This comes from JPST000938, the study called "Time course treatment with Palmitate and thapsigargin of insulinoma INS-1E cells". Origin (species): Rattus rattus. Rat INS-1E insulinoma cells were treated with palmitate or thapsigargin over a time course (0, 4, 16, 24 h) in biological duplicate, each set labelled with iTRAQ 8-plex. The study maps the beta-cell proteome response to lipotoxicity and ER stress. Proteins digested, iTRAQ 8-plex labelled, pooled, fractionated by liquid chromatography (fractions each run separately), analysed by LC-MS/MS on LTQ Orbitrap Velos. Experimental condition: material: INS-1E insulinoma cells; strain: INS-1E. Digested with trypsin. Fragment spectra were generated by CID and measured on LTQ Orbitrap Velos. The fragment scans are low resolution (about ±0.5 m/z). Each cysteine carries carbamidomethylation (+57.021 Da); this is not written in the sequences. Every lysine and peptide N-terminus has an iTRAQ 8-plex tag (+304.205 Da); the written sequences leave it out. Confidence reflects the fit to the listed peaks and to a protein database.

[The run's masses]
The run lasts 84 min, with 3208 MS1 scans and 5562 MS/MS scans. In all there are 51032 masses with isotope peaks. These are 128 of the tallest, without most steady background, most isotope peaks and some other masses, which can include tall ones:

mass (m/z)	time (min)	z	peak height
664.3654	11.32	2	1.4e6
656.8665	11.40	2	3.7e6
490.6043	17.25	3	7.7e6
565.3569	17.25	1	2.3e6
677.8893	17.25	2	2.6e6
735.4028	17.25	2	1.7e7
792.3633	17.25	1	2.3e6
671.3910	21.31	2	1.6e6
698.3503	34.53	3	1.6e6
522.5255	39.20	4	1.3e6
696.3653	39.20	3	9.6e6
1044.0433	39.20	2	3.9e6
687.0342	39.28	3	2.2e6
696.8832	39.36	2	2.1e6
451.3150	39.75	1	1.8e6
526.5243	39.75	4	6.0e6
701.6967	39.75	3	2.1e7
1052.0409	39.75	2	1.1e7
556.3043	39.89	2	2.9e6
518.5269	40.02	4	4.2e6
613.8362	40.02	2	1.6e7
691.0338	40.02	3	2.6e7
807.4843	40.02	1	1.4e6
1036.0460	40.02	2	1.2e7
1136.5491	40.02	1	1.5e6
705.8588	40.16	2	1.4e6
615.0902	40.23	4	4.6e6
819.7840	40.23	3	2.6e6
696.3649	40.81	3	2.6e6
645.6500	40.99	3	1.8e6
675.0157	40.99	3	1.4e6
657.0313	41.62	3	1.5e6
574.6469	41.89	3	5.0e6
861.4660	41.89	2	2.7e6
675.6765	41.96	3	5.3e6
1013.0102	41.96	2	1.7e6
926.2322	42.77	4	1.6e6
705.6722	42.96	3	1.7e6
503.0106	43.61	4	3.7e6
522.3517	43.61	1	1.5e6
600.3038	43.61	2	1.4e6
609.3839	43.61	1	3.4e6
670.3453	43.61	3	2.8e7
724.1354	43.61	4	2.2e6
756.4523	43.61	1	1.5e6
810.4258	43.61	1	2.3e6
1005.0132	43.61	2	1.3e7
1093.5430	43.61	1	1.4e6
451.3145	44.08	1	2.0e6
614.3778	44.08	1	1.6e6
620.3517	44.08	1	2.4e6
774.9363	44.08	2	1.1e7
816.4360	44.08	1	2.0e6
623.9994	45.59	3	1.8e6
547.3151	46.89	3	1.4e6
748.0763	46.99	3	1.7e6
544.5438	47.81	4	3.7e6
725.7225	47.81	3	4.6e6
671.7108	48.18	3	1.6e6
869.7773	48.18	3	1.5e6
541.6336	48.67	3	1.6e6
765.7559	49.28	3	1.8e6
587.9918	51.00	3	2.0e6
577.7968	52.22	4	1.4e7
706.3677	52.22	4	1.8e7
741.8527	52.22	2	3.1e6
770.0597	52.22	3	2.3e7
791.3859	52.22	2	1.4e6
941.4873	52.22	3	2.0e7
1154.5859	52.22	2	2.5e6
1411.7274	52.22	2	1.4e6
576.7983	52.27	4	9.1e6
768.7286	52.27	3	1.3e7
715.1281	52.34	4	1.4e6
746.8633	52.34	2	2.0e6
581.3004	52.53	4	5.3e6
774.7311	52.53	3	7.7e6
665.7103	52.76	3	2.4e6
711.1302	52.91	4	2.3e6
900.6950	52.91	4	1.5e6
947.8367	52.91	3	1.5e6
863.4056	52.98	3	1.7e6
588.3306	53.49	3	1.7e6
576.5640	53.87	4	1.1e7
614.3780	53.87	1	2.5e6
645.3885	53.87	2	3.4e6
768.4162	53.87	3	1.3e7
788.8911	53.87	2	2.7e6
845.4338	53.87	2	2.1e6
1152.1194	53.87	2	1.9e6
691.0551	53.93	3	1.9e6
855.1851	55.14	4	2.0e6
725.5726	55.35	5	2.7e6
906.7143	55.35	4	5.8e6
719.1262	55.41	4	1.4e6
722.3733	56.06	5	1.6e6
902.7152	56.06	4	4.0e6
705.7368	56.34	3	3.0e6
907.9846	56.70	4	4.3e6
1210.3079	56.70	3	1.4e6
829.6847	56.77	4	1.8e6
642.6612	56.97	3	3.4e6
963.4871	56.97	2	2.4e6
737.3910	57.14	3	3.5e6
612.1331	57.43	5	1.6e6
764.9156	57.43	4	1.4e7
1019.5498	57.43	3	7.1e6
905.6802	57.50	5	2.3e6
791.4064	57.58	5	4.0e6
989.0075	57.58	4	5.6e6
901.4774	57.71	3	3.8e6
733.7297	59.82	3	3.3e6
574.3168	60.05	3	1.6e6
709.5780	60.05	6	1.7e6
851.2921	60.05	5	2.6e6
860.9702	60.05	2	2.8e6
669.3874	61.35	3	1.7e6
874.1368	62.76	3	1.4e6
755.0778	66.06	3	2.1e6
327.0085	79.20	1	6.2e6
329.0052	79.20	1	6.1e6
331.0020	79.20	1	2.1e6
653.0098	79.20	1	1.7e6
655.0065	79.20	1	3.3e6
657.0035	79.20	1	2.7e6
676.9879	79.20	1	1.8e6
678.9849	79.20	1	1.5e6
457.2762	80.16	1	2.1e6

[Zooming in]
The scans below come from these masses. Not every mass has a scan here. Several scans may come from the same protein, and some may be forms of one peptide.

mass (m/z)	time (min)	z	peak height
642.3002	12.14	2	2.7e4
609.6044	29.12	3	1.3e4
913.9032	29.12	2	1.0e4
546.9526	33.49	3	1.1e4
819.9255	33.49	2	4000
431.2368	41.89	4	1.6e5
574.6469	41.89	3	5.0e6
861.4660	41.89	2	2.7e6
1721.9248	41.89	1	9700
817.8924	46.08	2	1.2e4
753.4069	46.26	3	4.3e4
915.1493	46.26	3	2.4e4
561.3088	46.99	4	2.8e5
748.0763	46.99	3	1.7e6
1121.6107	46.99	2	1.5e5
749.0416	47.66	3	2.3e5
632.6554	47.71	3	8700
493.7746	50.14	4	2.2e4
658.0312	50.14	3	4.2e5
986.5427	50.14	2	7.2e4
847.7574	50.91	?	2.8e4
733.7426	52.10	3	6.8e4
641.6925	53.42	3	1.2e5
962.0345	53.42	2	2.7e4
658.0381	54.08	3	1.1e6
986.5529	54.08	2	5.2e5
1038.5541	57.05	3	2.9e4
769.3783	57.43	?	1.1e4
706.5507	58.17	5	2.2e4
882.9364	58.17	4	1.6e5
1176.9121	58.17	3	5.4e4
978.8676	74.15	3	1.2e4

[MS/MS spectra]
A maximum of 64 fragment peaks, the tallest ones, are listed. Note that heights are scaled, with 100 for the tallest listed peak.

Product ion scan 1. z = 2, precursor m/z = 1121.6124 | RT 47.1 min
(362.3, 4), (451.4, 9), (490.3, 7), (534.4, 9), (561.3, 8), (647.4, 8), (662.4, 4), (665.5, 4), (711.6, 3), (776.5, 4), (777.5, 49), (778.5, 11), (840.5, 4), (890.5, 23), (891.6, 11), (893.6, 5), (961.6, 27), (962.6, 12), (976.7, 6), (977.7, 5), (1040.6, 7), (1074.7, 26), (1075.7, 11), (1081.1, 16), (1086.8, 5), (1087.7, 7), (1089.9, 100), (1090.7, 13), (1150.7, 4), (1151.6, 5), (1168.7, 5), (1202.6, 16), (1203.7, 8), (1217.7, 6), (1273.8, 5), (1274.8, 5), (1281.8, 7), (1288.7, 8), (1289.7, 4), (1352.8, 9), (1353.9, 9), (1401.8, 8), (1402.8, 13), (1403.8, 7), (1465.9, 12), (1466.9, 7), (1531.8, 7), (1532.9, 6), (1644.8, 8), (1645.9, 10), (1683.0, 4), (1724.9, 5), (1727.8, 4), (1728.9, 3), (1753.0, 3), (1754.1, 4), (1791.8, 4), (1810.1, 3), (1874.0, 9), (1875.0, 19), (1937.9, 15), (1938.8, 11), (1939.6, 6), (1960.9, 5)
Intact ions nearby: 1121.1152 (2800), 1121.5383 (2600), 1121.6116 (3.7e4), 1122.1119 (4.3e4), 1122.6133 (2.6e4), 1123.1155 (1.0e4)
Fragment assignments:
ion	m/z
y1 +K	451.4
y3 +IM[+15.9949]	711.6
y4 +E	840.5
y6 +AE	1040.6
y7 +Q	1168.7
y8 +I	1281.8
y9 +A	1352.8
y10 +I	1465.9
y13 +ATD	1753.0
b1 +G	362.3
b2 +Q	490.3
b3 +A	561.3
b4 +T	662.4
b5 +D	777.5
b6 +I	890.5
b7 +A	961.6
b8 +I	1074.7
b9 +Q	1202.6
b10 +A	1273.8
b11 +E	1402.8
b12 +E	1531.8
b13 +I	1644.8
y7-H2O	1150.7
y7-NH3	1151.6
b5 isotope	778.5
b6 isotope	891.6
b7 isotope	962.6
b8 isotope	1075.7
b9 isotope	1203.7
y9 isotope	1353.9
b11 isotope	1403.8
y10 isotope	1466.9
b12 isotope	1532.9
y13 isotope	1754.1
First choice: GQATDIAIQAEEIM[+15.9949]K - confident
Source protein: ATP-dependent Clp protease proteolytic subunit (Clpp, A6KQT9, Rattus norvegicus)

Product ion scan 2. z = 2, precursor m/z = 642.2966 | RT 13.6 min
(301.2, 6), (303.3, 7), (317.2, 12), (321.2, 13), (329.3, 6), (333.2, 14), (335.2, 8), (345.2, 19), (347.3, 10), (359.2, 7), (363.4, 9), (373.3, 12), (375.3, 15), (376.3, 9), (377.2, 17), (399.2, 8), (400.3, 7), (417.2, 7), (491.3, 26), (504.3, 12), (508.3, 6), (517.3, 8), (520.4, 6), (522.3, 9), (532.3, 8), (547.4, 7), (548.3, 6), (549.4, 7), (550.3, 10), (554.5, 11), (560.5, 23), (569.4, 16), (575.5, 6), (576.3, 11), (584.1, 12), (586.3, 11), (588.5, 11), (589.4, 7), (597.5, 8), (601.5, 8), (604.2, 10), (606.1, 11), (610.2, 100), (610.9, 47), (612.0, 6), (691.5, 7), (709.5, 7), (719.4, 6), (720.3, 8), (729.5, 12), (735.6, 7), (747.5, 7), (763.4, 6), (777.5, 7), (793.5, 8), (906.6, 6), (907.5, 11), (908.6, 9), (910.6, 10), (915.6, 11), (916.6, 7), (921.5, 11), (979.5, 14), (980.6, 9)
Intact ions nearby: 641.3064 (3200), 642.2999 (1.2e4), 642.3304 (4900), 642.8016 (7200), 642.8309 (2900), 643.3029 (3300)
Fragment assignments: -
First choice: no reliable match

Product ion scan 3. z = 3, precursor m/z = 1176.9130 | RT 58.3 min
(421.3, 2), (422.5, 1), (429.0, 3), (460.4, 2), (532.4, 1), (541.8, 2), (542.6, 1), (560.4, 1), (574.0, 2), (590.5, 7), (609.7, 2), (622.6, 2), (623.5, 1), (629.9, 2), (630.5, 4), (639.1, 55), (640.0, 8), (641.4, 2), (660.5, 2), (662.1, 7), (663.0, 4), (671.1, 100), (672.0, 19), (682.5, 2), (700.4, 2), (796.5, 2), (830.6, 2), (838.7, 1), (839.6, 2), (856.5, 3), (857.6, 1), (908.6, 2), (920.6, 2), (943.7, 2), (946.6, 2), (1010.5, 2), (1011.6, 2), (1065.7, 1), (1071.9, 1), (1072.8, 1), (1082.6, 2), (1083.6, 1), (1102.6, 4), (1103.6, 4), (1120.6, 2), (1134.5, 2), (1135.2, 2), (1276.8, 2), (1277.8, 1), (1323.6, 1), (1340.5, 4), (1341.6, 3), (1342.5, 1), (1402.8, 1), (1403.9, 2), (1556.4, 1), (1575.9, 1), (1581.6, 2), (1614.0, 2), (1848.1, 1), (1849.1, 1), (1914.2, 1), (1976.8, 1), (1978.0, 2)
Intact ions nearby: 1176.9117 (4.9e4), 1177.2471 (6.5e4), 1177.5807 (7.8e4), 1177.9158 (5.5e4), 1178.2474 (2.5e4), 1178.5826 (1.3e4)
Fragment assignments:
ion	m/z
y9++	574.0
y10++ +P	622.6
y11 +P	1340.5
y11++	671.1
b3 +NLQ	660.5
y11 isotope	1341.6
First choice: NLQGLLQM[+15.9949]AITAGSEEPDPPPEPM[+15.9949]SEERR - confident
Source protein: Hsp70-binding protein 1 (Hspbp1, Q6IMX7, Rattus norvegicus)

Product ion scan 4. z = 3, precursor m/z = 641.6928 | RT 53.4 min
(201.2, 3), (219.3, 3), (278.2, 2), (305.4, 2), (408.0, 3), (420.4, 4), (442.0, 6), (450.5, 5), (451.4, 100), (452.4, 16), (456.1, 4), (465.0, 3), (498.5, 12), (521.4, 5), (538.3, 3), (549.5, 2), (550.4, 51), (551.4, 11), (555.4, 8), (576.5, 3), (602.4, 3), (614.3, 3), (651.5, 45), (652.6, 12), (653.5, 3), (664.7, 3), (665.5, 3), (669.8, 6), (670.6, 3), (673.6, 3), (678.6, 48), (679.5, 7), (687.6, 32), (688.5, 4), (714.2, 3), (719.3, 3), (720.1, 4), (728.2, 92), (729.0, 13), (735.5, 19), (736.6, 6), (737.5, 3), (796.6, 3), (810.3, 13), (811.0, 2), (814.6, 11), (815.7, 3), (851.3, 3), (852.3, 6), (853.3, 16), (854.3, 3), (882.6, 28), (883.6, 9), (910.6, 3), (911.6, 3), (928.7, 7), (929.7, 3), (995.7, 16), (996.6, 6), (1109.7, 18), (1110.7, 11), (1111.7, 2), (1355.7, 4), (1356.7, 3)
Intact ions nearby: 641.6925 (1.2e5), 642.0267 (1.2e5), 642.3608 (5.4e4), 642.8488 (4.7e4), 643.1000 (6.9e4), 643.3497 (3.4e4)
Fragment assignments:
ion	m/z
y1 +K	451.4
y2 +V	550.4
y3 +T	651.5
y4 +Y	814.6
y4++	408.0
y5 +N	928.7
y5++	465.0
b1 +D	420.4
b4 +TVD	735.5
b5 +F	882.6
b5++	442.0
b6 +L	995.7
b6++	498.5
b7 +N	1109.7
b7++	555.4
b9++ +YT	687.6
y4-H2O	796.6
y5-H2O	910.6
b3-H2O	602.4
b9-H2O++	678.6
b10-H2O++	728.2
y1 isotope	452.4
y2 isotope	551.4
b4 isotope	736.6
y4 isotope	815.7
b5 isotope	883.6
y5 isotope	929.7
b6 isotope	996.6
b7 isotope	1110.7
First choice: DTVDFLNYTVK - confident
Source protein: Epidermal growth factor receptor kinase substrate 8 (Eps8, F1M3L7, Rattus norvegicus)

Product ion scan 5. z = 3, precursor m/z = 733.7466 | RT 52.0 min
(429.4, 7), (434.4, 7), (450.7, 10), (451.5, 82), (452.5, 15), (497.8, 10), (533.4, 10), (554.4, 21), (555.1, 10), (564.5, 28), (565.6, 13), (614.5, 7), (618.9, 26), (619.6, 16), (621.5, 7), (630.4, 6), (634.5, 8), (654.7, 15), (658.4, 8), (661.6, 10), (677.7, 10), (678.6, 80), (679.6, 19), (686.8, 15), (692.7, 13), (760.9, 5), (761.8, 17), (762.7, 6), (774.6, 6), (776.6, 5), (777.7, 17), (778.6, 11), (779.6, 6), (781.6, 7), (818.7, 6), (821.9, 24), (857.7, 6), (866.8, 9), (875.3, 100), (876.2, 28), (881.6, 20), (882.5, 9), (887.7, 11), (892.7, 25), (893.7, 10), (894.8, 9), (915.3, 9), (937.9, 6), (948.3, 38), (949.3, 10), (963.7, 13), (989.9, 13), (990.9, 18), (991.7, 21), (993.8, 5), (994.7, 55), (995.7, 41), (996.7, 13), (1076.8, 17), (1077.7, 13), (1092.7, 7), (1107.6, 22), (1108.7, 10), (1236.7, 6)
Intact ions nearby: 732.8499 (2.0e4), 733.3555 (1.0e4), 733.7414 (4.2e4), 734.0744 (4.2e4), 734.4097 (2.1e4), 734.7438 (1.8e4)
Fragment assignments: -
First choice: unknown

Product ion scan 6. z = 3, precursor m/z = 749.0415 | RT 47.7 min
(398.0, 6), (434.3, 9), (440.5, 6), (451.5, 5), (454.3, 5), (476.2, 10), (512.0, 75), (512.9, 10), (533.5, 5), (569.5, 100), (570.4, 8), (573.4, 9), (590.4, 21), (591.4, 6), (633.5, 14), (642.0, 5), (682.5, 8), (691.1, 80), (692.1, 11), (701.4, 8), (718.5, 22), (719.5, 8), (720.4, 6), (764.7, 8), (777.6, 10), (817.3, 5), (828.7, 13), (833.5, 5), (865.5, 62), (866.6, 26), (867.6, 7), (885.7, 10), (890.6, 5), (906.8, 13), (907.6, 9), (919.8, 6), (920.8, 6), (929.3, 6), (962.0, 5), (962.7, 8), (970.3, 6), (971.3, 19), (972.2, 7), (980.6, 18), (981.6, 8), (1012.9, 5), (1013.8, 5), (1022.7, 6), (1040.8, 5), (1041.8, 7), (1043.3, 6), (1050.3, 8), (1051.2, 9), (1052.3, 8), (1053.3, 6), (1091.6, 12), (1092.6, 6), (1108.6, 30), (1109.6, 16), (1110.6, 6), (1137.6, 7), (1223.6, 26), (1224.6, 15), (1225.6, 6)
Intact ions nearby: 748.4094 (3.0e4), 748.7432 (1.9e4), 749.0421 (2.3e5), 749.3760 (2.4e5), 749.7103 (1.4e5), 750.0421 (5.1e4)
Fragment assignments:
ion	m/z
y4	476.2
y6 +QN	718.5
y7 +F	865.5
y8 +D	980.6
y9 +Q	1108.6
y10 +D	1223.6
y15++	906.8
b1 +E	434.3
b4++ +RFG	398.0
b5++ +I	454.3
b6 +D	1022.7
b6++	512.0
b7 +D	1137.6
b7++	569.5
b8++ +Q	633.5
b9++ +D	691.1
b10++ +F	764.7
b12++ +QN	885.7
y6-NH3	701.4
y9-NH3	1091.6
b4-NH3	777.6
b5-NH3	890.6
b2-NH3 or y5-NH3	573.4
y5 or b2	590.4
y14++ or b11++	828.7
y7 isotope	866.6
y8 isotope	981.6
y9-NH3 isotope	1092.6
y9 isotope	1109.6
y10 isotope	1224.6
First choice: ERFGIDDQDFQNSLTR - confident
Source protein: Phosphatidylinositol 5-phosphate 4-kinase type-2 alpha (Pip4k2a, Q9R0I8, Rattus norvegicus)

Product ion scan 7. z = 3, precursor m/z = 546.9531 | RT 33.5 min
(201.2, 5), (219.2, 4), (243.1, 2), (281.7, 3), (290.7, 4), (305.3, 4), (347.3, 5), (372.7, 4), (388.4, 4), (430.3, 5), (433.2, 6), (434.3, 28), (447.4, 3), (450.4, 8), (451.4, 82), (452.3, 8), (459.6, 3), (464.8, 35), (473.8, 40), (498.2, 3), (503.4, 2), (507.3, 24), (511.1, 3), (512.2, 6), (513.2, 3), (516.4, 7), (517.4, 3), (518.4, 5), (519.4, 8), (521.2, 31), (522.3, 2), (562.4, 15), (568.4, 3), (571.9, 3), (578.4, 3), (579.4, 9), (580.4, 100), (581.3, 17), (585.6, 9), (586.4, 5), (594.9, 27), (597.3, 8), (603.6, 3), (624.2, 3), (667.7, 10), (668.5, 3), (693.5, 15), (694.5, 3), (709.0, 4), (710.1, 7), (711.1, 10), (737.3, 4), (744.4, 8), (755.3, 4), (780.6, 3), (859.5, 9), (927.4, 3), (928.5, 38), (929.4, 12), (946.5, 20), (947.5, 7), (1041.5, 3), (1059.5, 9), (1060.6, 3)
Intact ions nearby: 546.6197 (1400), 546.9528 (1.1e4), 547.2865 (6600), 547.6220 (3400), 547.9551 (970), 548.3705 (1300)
Fragment assignments:
ion	m/z
y1 +K	451.4
y2 +E	580.4
y3 +L	693.5
y3++	347.3
y4 +S	780.6
y7++ +YM[+15.9949]D	603.6
b1 +E	434.3
b2 +Y	597.3
b3 +M[+15.9949]	744.4
b4 +D	859.5
b4++	430.3
b5 +S	946.5
b5++	473.8
b6 +L	1059.5
y2-H2O	562.4
b2-H2O	579.4
b5-H2O	928.5
b5-H2O++	464.8
b6-H2O	1041.5
y1 isotope	452.3
y2 isotope	581.3
y3 isotope	694.5
b5-H2O isotope	929.4
b5 isotope	947.5
b6 isotope	1060.6
First choice: EYM[+15.9949]DSLEK - confident
Source protein: Cyclic AMP-responsive element-binding protein 3-like protein 2 (Creb3l2, Q6QDP7, Rattus norvegicus)

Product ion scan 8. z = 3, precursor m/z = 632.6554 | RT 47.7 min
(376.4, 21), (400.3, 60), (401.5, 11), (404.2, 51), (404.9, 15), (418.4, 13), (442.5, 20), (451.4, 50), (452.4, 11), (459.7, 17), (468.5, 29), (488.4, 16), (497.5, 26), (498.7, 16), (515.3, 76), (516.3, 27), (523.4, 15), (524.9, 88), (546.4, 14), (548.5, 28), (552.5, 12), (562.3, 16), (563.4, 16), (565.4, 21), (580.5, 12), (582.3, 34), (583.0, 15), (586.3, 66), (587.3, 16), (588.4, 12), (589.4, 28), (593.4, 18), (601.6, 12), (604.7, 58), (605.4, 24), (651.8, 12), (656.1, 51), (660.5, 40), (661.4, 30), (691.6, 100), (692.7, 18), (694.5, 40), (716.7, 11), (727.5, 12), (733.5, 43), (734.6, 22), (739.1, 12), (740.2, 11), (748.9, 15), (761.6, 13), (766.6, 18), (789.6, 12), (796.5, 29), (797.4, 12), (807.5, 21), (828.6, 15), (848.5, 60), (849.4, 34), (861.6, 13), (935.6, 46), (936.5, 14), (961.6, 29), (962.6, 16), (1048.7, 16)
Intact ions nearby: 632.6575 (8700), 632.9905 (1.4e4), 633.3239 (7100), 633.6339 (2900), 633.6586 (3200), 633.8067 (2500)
Fragment assignments:
ion	m/z
y3 +PQR	400.3
y4 +D	515.3
y5 +A	586.3
y6 +F	733.5
y7 +D	848.5
y8 +I	961.6
b1 +A	376.4
b2 +M[+15.9949]	523.4
b4 +GN	694.5
b5 +L	807.5
b6 +Q	935.6
b7 +I	1048.7
b7++	524.9
b8++ +D	582.3
b9++ +F	656.1
b10++ +A	691.6
b11++ +D	748.9
b13++ +PQ	861.6
b3-H2O	562.3
y4 isotope	516.3
y5 isotope	587.3
y6 isotope	734.6
y7 isotope	849.4
b6 isotope	936.5
y8 isotope	962.6
First choice: AM[+15.9949]GNLQIDFADPQR - confident
Source protein: Guanine nucleotide-binding protein G(i) subunit alpha-2 (Gnai2, P04897, Rattus norvegicus)

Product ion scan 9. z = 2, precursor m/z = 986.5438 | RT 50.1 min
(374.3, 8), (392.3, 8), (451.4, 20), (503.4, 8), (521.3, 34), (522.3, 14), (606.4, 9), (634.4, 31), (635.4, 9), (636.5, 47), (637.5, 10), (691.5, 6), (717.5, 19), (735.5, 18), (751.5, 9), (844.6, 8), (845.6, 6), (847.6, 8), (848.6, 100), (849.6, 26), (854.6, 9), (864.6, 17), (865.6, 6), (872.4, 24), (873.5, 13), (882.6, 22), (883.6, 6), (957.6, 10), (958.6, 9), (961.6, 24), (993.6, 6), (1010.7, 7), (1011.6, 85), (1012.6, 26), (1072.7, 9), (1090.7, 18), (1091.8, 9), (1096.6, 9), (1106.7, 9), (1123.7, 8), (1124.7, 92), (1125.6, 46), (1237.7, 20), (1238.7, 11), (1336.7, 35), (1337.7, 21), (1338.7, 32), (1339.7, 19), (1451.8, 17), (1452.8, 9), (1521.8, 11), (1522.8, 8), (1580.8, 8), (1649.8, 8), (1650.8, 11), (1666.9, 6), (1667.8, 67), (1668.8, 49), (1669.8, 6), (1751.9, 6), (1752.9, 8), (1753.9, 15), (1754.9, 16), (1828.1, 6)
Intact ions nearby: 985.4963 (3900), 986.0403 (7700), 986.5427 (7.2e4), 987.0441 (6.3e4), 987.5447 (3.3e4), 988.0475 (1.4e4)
Fragment assignments:
ion	m/z
y1 +K	451.4
y3 +NA	636.5
y4 +D	751.5
y5 +P	848.6
y6 +L	961.6
y7 +E	1090.7
y8 +F	1237.7
y9 +T	1338.7
y10 +I	1451.8
y11 +E	1580.8
b1 +S	392.3
b2 +E	521.3
b3 +I	634.4
b4 +T	735.5
b5 +F	882.6
b6 +E	1011.6
b7 +L	1124.7
b9 +PD	1336.7
b11 +NA	1521.8
y7-H2O	1072.7
b2-H2O	503.4
b5-H2O	864.6
b6-H2O	993.6
b7-H2O	1106.7
a3	606.4
a5	854.6
a7	1096.6
b4-H2O or y10-H2O++	717.5
b3 isotope	635.4
y3 isotope	637.5
y5 isotope	849.6
b5 isotope	883.6
b6 isotope	1012.6
y7 isotope	1091.8
b7 isotope	1125.6
y8 isotope	1238.7
b9 isotope	1337.7
y9 isotope	1339.7
y10 isotope	1452.8
b11 isotope	1522.8
First choice: SEITFELPDNAK - confident
Source protein: Transmembrane emp24 domain-containing protein 7 (Tmed7, D3ZTX0, Rattus norvegicus)

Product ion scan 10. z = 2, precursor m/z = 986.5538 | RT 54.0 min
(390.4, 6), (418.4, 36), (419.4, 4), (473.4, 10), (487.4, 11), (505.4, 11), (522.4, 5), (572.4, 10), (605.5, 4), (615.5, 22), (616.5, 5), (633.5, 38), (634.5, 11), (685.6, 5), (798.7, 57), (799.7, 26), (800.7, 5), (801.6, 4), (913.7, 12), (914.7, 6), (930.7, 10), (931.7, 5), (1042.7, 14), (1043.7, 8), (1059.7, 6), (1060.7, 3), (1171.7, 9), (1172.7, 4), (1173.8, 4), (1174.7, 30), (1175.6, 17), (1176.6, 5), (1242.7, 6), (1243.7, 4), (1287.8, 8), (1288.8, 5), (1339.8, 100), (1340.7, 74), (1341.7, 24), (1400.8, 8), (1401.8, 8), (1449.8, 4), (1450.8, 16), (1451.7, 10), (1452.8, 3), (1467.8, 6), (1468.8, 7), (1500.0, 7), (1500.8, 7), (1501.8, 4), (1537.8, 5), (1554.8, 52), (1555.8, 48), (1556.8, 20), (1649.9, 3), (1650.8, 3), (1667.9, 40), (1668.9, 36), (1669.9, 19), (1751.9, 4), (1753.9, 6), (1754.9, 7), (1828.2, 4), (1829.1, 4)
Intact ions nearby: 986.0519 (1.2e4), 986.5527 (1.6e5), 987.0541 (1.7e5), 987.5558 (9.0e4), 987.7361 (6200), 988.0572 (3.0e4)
Fragment assignments:
ion	m/z
y4	473.4
y5 +V	572.4
y6 +I	685.6
y7 +L	798.7
y8 +D	913.7
y9 +E	1042.7
y10 +E	1171.7
y11 +A	1242.7
y12 +P	1339.8
y13 +Q	1467.8
y14 +S	1554.8
b1 +L	418.4
b2 +S	505.4
b3 +Q	633.5
b6 +PAE	930.7
b7 +E	1059.7
b8 +D	1174.7
b9 +L	1287.8
b10 +I	1400.8
b11 +V	1500.0
y13-H2O	1449.8
y13-NH3	1450.8
y14-NH3	1537.8
b2-H2O	487.4
b3-H2O	615.5
a1	390.4
a3	605.5
b1 isotope	419.4
b3 isotope	634.5
y7 isotope	799.7
y8 isotope	914.7
b6 isotope	931.7
y9 isotope	1043.7
b7 isotope	1060.7
y10 isotope	1172.7
b8 isotope	1175.6
y11 isotope	1243.7
b9 isotope	1288.8
y12 isotope	1340.7
b10 isotope	1401.8
y13-NH3 isotope	1451.7
y13 isotope	1468.8
b11 isotope	1500.8
y14 isotope	1555.8
First choice: LSQPAEEDLIVGLQR - confident
Source protein: Protein deacetylase HDAC6 (Hdac6, A0A1L5YJQ7, Rattus norvegicus)

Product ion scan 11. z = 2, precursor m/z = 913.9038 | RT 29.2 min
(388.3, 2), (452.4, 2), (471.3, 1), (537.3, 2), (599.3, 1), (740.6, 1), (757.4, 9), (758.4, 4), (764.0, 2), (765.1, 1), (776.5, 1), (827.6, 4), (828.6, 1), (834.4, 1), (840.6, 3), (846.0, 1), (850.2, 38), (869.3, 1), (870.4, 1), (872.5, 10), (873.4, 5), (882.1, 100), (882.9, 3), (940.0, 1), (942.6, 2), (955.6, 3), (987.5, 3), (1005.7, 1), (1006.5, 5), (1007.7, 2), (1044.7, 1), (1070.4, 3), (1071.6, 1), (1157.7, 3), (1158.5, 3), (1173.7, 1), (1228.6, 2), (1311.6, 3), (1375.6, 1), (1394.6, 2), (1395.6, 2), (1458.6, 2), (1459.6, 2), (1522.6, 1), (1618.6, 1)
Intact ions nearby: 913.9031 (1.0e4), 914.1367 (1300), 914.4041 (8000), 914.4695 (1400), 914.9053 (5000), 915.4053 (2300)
Fragment assignments:
ion	m/z
y6	757.4
y7 +D	872.5
y8 +D	987.5
y10 +GI	1157.7
b1 +M[+15.9949]	452.4
b5	840.6
b6 +D	955.6
y6 isotope	758.4
y7 isotope	873.4
First choice: M[+15.9949]M[+15.9949]AGIDDCYTSAR - probable
Source protein: Small ribosomal subunit protein uS5 (Rps2, P27952, Rattus norvegicus)

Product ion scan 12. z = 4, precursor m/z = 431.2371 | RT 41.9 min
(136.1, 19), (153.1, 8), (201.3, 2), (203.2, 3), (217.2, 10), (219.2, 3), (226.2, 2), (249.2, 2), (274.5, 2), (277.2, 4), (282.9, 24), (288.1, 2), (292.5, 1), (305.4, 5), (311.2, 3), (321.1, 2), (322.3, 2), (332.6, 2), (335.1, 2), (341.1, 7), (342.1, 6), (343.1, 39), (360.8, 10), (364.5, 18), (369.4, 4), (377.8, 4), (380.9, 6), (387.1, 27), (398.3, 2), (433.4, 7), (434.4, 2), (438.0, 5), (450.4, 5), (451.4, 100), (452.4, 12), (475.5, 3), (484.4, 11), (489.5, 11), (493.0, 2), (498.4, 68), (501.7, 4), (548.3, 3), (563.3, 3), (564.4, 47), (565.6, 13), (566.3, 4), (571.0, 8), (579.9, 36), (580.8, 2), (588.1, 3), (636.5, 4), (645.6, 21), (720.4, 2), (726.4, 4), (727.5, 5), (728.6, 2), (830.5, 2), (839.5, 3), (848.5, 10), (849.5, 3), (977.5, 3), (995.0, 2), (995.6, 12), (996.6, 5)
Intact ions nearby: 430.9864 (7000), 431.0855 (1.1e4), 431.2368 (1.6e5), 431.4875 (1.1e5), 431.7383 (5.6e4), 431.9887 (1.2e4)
Fragment assignments:
ion	m/z
y1 +K	451.4
y2 +I	564.4
y2++	282.9
y3 +Y	727.5
y3++	364.5
y4++ +F	438.0
y7++ +GDQ	588.1
y8++ +D	645.6
b2 +QD	548.3
b4 +GD	720.4
b4++	360.8
b5 +Q	848.5
b6 +F	995.6
b6++	498.4
b7++ +Y	579.9
b6-H2O	977.5
b6-H2O++	489.5
b7-H2O++	571.0
b1++ or y1-H2O++	217.2
imm(Y)	136.1
y1 isotope	452.4
y2 isotope	565.6
y3 isotope	728.6
b5 isotope	849.5
b6 isotope	996.6
First choice: QDGDQFYIK - confident
Source protein: Cellular retinoic acid-binding protein 1 (Crabp1, P62966, Rattus norvegicus)

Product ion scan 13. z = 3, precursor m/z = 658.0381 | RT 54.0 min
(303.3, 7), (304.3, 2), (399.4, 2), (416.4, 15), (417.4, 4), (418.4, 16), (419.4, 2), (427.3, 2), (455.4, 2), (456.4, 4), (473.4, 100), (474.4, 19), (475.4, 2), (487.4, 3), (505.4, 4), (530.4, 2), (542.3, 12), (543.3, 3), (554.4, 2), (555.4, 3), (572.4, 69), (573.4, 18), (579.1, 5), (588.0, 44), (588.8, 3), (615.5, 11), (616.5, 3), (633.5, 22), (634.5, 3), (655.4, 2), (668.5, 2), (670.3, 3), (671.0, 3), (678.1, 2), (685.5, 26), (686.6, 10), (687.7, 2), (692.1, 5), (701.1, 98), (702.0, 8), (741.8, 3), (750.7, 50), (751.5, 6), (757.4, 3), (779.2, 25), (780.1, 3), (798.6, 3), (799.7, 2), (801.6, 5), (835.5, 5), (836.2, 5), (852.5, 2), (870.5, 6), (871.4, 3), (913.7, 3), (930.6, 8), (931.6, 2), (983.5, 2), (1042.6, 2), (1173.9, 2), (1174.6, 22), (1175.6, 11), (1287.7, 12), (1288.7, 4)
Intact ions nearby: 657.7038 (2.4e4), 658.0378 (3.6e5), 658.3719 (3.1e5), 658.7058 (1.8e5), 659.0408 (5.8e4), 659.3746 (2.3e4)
Same neutral mass as scan 10, in a different charge state and at about the same time. Recurring here: that scan's b8, b9, y4, y5, y6, y7, y8 and y9.
Fragment assignments:
ion	m/z
y2 +QR	303.3
y3 +L	416.4
y4 +G	473.4
y5 +V	572.4
y6 +I	685.5
y7 +L	798.6
y8 +D	913.7
y9 +E	1042.6
b1 +L	418.4
b2 +S	505.4
b3 +Q	633.5
b5 +PA	801.6
b6 +E	930.6
b8 +ED	1174.6
b8++	588.0
b9 +L	1287.7
b10++ +I	701.1
b11++ +V	750.7
b12++ +G	779.2
b13++ +L	835.5
y4-H2O	455.4
y4-NH3	456.4
y5-H2O	554.4
y5-NH3	555.4
b2-H2O	487.4
b3-H2O	615.5
b8-H2O++	579.1
b10-H2O++	692.1
y3 isotope	417.4
b1 isotope	419.4
y4 isotope	474.4
y5 isotope	573.4
b3 isotope	634.5
y6 isotope	686.6
y7 isotope	799.7
b6 isotope	931.6
b8 isotope	1175.6
b9 isotope	1288.7
First choice: LSQPAEEDLIVGLQR - confident
Source protein: Protein deacetylase HDAC6 (Hdac6, A0A1L5YJQ7, Rattus norvegicus)

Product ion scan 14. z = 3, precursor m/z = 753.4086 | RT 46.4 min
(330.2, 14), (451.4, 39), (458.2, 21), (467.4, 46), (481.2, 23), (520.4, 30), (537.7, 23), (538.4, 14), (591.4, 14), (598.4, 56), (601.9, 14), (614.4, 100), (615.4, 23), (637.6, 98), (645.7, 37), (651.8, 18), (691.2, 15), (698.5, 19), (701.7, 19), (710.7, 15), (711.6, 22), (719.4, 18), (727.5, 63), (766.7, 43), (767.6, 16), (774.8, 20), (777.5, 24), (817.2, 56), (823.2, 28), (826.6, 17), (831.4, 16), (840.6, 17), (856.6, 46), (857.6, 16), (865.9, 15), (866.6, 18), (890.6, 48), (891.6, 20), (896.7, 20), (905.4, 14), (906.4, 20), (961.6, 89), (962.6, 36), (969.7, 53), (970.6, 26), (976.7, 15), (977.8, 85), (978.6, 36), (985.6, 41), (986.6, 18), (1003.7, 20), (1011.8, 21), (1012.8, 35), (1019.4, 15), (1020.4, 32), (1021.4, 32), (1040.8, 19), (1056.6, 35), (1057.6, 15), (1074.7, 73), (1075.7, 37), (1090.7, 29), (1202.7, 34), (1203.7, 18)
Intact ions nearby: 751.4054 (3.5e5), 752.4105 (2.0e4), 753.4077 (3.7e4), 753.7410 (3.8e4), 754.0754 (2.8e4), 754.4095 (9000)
Relative to scan 1, the neutral mass is about 15.99 Da heavier. The peaks in common include scan 1's b5, b6, b7, b8, b9 and y1. Shifted by that mass: scan 1's y3 to 727.5, y4 to 856.6, y6 to 1056.6.
Fragment assignments:
ion	m/z
y1 +K	451.4
y2 +M[+31.9898]	614.4
y3 +I	727.5
y4 +E	856.6
y5 +E	985.6
y6 +A	1056.6
b5	777.5
b6 +I	890.6
b7 +A	961.6
b7++	481.2
b8 +I	1074.7
b9 +Q	1202.7
b9++	601.9
b10++ +A	637.6
b12++ +EE	766.7
b13++ +I	823.2
y2 isotope	615.4
y4 isotope	857.6
b6 isotope	891.6
b7 isotope	962.6
y5 isotope	986.6
y6 isotope	1057.6
b8 isotope	1075.7
b9 isotope	1203.7
First choice: GQATDIAIQAEEIM[+31.9898]K - probable
Source protein: ATP-dependent Clp protease proteolytic subunit (Clpp, A6KQT9, Rattus norvegicus)

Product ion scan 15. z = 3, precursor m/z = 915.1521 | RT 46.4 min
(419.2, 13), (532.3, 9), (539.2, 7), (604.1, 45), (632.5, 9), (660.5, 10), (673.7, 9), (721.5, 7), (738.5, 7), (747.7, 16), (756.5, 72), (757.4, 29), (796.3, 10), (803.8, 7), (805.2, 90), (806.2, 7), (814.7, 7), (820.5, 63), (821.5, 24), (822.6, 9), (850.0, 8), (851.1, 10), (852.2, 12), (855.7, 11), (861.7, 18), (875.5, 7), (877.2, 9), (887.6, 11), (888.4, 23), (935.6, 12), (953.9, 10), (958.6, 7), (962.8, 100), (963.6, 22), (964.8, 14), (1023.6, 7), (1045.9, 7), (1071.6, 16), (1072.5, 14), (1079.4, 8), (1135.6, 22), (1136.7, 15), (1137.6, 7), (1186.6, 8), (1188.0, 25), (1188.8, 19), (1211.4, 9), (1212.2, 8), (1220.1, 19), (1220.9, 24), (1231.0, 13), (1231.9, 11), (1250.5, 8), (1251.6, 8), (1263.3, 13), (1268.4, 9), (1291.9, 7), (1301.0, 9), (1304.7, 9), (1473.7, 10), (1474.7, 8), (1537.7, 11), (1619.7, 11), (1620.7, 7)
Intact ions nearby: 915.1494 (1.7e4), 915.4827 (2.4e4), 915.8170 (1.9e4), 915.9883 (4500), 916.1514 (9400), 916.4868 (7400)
Fragment assignments:
ion	m/z
y6	721.5
y7 +V	820.5
y8 +D	935.6
y10 +LS	1135.6
y11 +D	1250.5
y14 +GTE	1537.7
b1 +N	419.2
b2 +L	532.3
b5++ +KLE	604.1
b6++ +G	632.5
b8++ +TE	747.7
b9++ +D	805.2
b10++ +L	861.7
b12++ +SD	962.8
b9-H2O++	796.3
b17-H2O++	1268.4
y7 isotope	821.5
y10 isotope	1136.7
First choice: NLKLEGTEDLSDVRVM[+15.9949]QGD - confident
Source protein: Condensin complex subunit 2 (Ncaph, A0A8I5ZVL6, Rattus norvegicus)

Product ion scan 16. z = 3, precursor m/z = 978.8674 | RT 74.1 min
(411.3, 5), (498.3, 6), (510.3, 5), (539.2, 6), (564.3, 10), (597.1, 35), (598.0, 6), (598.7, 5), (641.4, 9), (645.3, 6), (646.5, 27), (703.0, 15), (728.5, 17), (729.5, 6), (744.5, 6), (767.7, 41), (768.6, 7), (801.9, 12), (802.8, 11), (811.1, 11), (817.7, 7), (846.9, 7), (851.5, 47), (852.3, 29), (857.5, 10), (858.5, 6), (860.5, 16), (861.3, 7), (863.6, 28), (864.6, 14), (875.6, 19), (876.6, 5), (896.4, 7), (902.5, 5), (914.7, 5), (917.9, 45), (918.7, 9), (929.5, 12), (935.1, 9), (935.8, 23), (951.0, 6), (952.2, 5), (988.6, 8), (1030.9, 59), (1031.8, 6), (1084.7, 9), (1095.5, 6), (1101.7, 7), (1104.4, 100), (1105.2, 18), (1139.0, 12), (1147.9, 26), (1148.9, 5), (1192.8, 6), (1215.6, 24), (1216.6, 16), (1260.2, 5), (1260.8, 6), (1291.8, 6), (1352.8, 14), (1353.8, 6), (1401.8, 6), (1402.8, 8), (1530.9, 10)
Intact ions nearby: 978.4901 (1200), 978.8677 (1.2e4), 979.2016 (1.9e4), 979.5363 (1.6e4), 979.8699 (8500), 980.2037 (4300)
Fragment assignments:
ion	m/z
y6	641.4
y7 +S	728.5
y8 +M[+15.9949]	875.6
y9 +L	988.6
y10 +L	1101.7
y11 +N	1215.6
y13 +SV	1401.8
y14 +E	1530.9
b4	817.7
b7 +FLD	1192.8
b7++	597.1
b8 +V	1291.8
b8++	646.5
b9++ +L	703.0
b10++ +E	767.7
b11++ +S	811.1
b12++ +V	860.5
b13++ +N	917.9
b15++ +LL	1030.9
b16++ +M[+15.9949]	1104.4
b17++ +S	1147.9
b19++ +PQ	1260.2
b21++ +GQ	1352.8
y8-H2O	857.5
y10-NH3	1084.7
b11-H2O++	801.9
b12-H2O++	851.5
y7 isotope	729.5
y8 isotope	876.6
y11 isotope	1216.6
First choice: RNELFLDVLESVNLLM[+15.9949]SPQGQVL - confident
Source protein: AP-2 complex subunit mu (Ap2m1, P84092, Rattus norvegicus)

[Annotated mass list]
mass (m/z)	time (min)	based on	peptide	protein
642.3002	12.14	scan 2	unlabelled	-
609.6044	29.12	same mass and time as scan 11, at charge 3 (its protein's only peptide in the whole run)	M[+15.9949]M[+15.9949]AGIDDCYTSAR	Rps2 (rests on one peptide)
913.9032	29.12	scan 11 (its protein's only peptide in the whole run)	M[+15.9949]M[+15.9949]AGIDDCYTSAR	Rps2 (rests on one peptide)
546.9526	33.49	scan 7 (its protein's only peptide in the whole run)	EYM[+15.9949]DSLEK	Creb3l2 (rests on one peptide)
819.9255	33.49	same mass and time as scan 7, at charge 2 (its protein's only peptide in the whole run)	EYM[+15.9949]DSLEK	Creb3l2 (rests on one peptide)
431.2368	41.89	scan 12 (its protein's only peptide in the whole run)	QDGDQFYIK	Crabp1 (rests on one peptide)
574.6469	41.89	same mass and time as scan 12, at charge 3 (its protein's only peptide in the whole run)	QDGDQFYIK	Crabp1 (rests on one peptide)
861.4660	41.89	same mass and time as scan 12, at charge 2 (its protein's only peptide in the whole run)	QDGDQFYIK	Crabp1 (rests on one peptide)
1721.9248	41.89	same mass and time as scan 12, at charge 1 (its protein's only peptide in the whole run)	QDGDQFYIK	Crabp1 (rests on one peptide)
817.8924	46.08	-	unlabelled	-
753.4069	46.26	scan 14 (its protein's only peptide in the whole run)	GQATDIAIQAEEIM[+31.9898]K	Clpp (rests on one peptide)
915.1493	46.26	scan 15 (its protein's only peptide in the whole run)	NLKLEGTEDLSDVRVM[+15.9949]QGD	Ncaph (rests on one peptide)
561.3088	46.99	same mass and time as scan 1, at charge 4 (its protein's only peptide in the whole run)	GQATDIAIQAEEIM[+15.9949]K	Clpp (rests on one peptide)
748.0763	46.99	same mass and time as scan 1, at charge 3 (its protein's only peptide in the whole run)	GQATDIAIQAEEIM[+15.9949]K	Clpp (rests on one peptide)
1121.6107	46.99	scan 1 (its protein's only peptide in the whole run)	GQATDIAIQAEEIM[+15.9949]K	Clpp (rests on one peptide)
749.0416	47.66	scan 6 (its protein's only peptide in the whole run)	ERFGIDDQDFQNSLTR	Pip4k2a (rests on one peptide)
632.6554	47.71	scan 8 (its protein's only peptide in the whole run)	AM[+15.9949]GNLQIDFADPQR	Gnai2 (rests on one peptide)
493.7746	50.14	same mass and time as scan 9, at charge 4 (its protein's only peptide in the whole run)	SEITFELPDNAK	Tmed7 (rests on one peptide)
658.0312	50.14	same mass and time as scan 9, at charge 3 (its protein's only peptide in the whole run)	SEITFELPDNAK	Tmed7 (rests on one peptide)
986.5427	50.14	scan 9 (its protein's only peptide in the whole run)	SEITFELPDNAK	Tmed7 (rests on one peptide)
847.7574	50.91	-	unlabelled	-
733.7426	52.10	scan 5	unlabelled	-
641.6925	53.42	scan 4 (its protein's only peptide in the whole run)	DTVDFLNYTVK	Eps8 (rests on one peptide)
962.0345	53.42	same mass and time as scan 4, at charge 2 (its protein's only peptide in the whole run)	DTVDFLNYTVK	Eps8 (rests on one peptide)
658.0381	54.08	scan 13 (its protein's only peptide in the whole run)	LSQPAEEDLIVGLQR	Hdac6 (rests on one peptide)
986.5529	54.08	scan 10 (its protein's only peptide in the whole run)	LSQPAEEDLIVGLQR	Hdac6 (rests on one peptide)
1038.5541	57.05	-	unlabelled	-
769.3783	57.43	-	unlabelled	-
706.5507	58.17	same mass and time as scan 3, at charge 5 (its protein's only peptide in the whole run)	NLQGLLQM[+15.9949]AITAGSEEPDPPPEPM[+15.9949]SEERR	Hspbp1 (rests on one peptide)
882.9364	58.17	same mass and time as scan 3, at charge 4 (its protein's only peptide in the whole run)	NLQGLLQM[+15.9949]AITAGSEEPDPPPEPM[+15.9949]SEERR	Hspbp1 (rests on one peptide)
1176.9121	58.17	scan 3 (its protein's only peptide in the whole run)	NLQGLLQM[+15.9949]AITAGSEEPDPPPEPM[+15.9949]SEERR	Hspbp1 (rests on one peptide)
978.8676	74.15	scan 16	RNELFLDVLESVNLLM[+15.9949]SPQGQVL	Ap2m1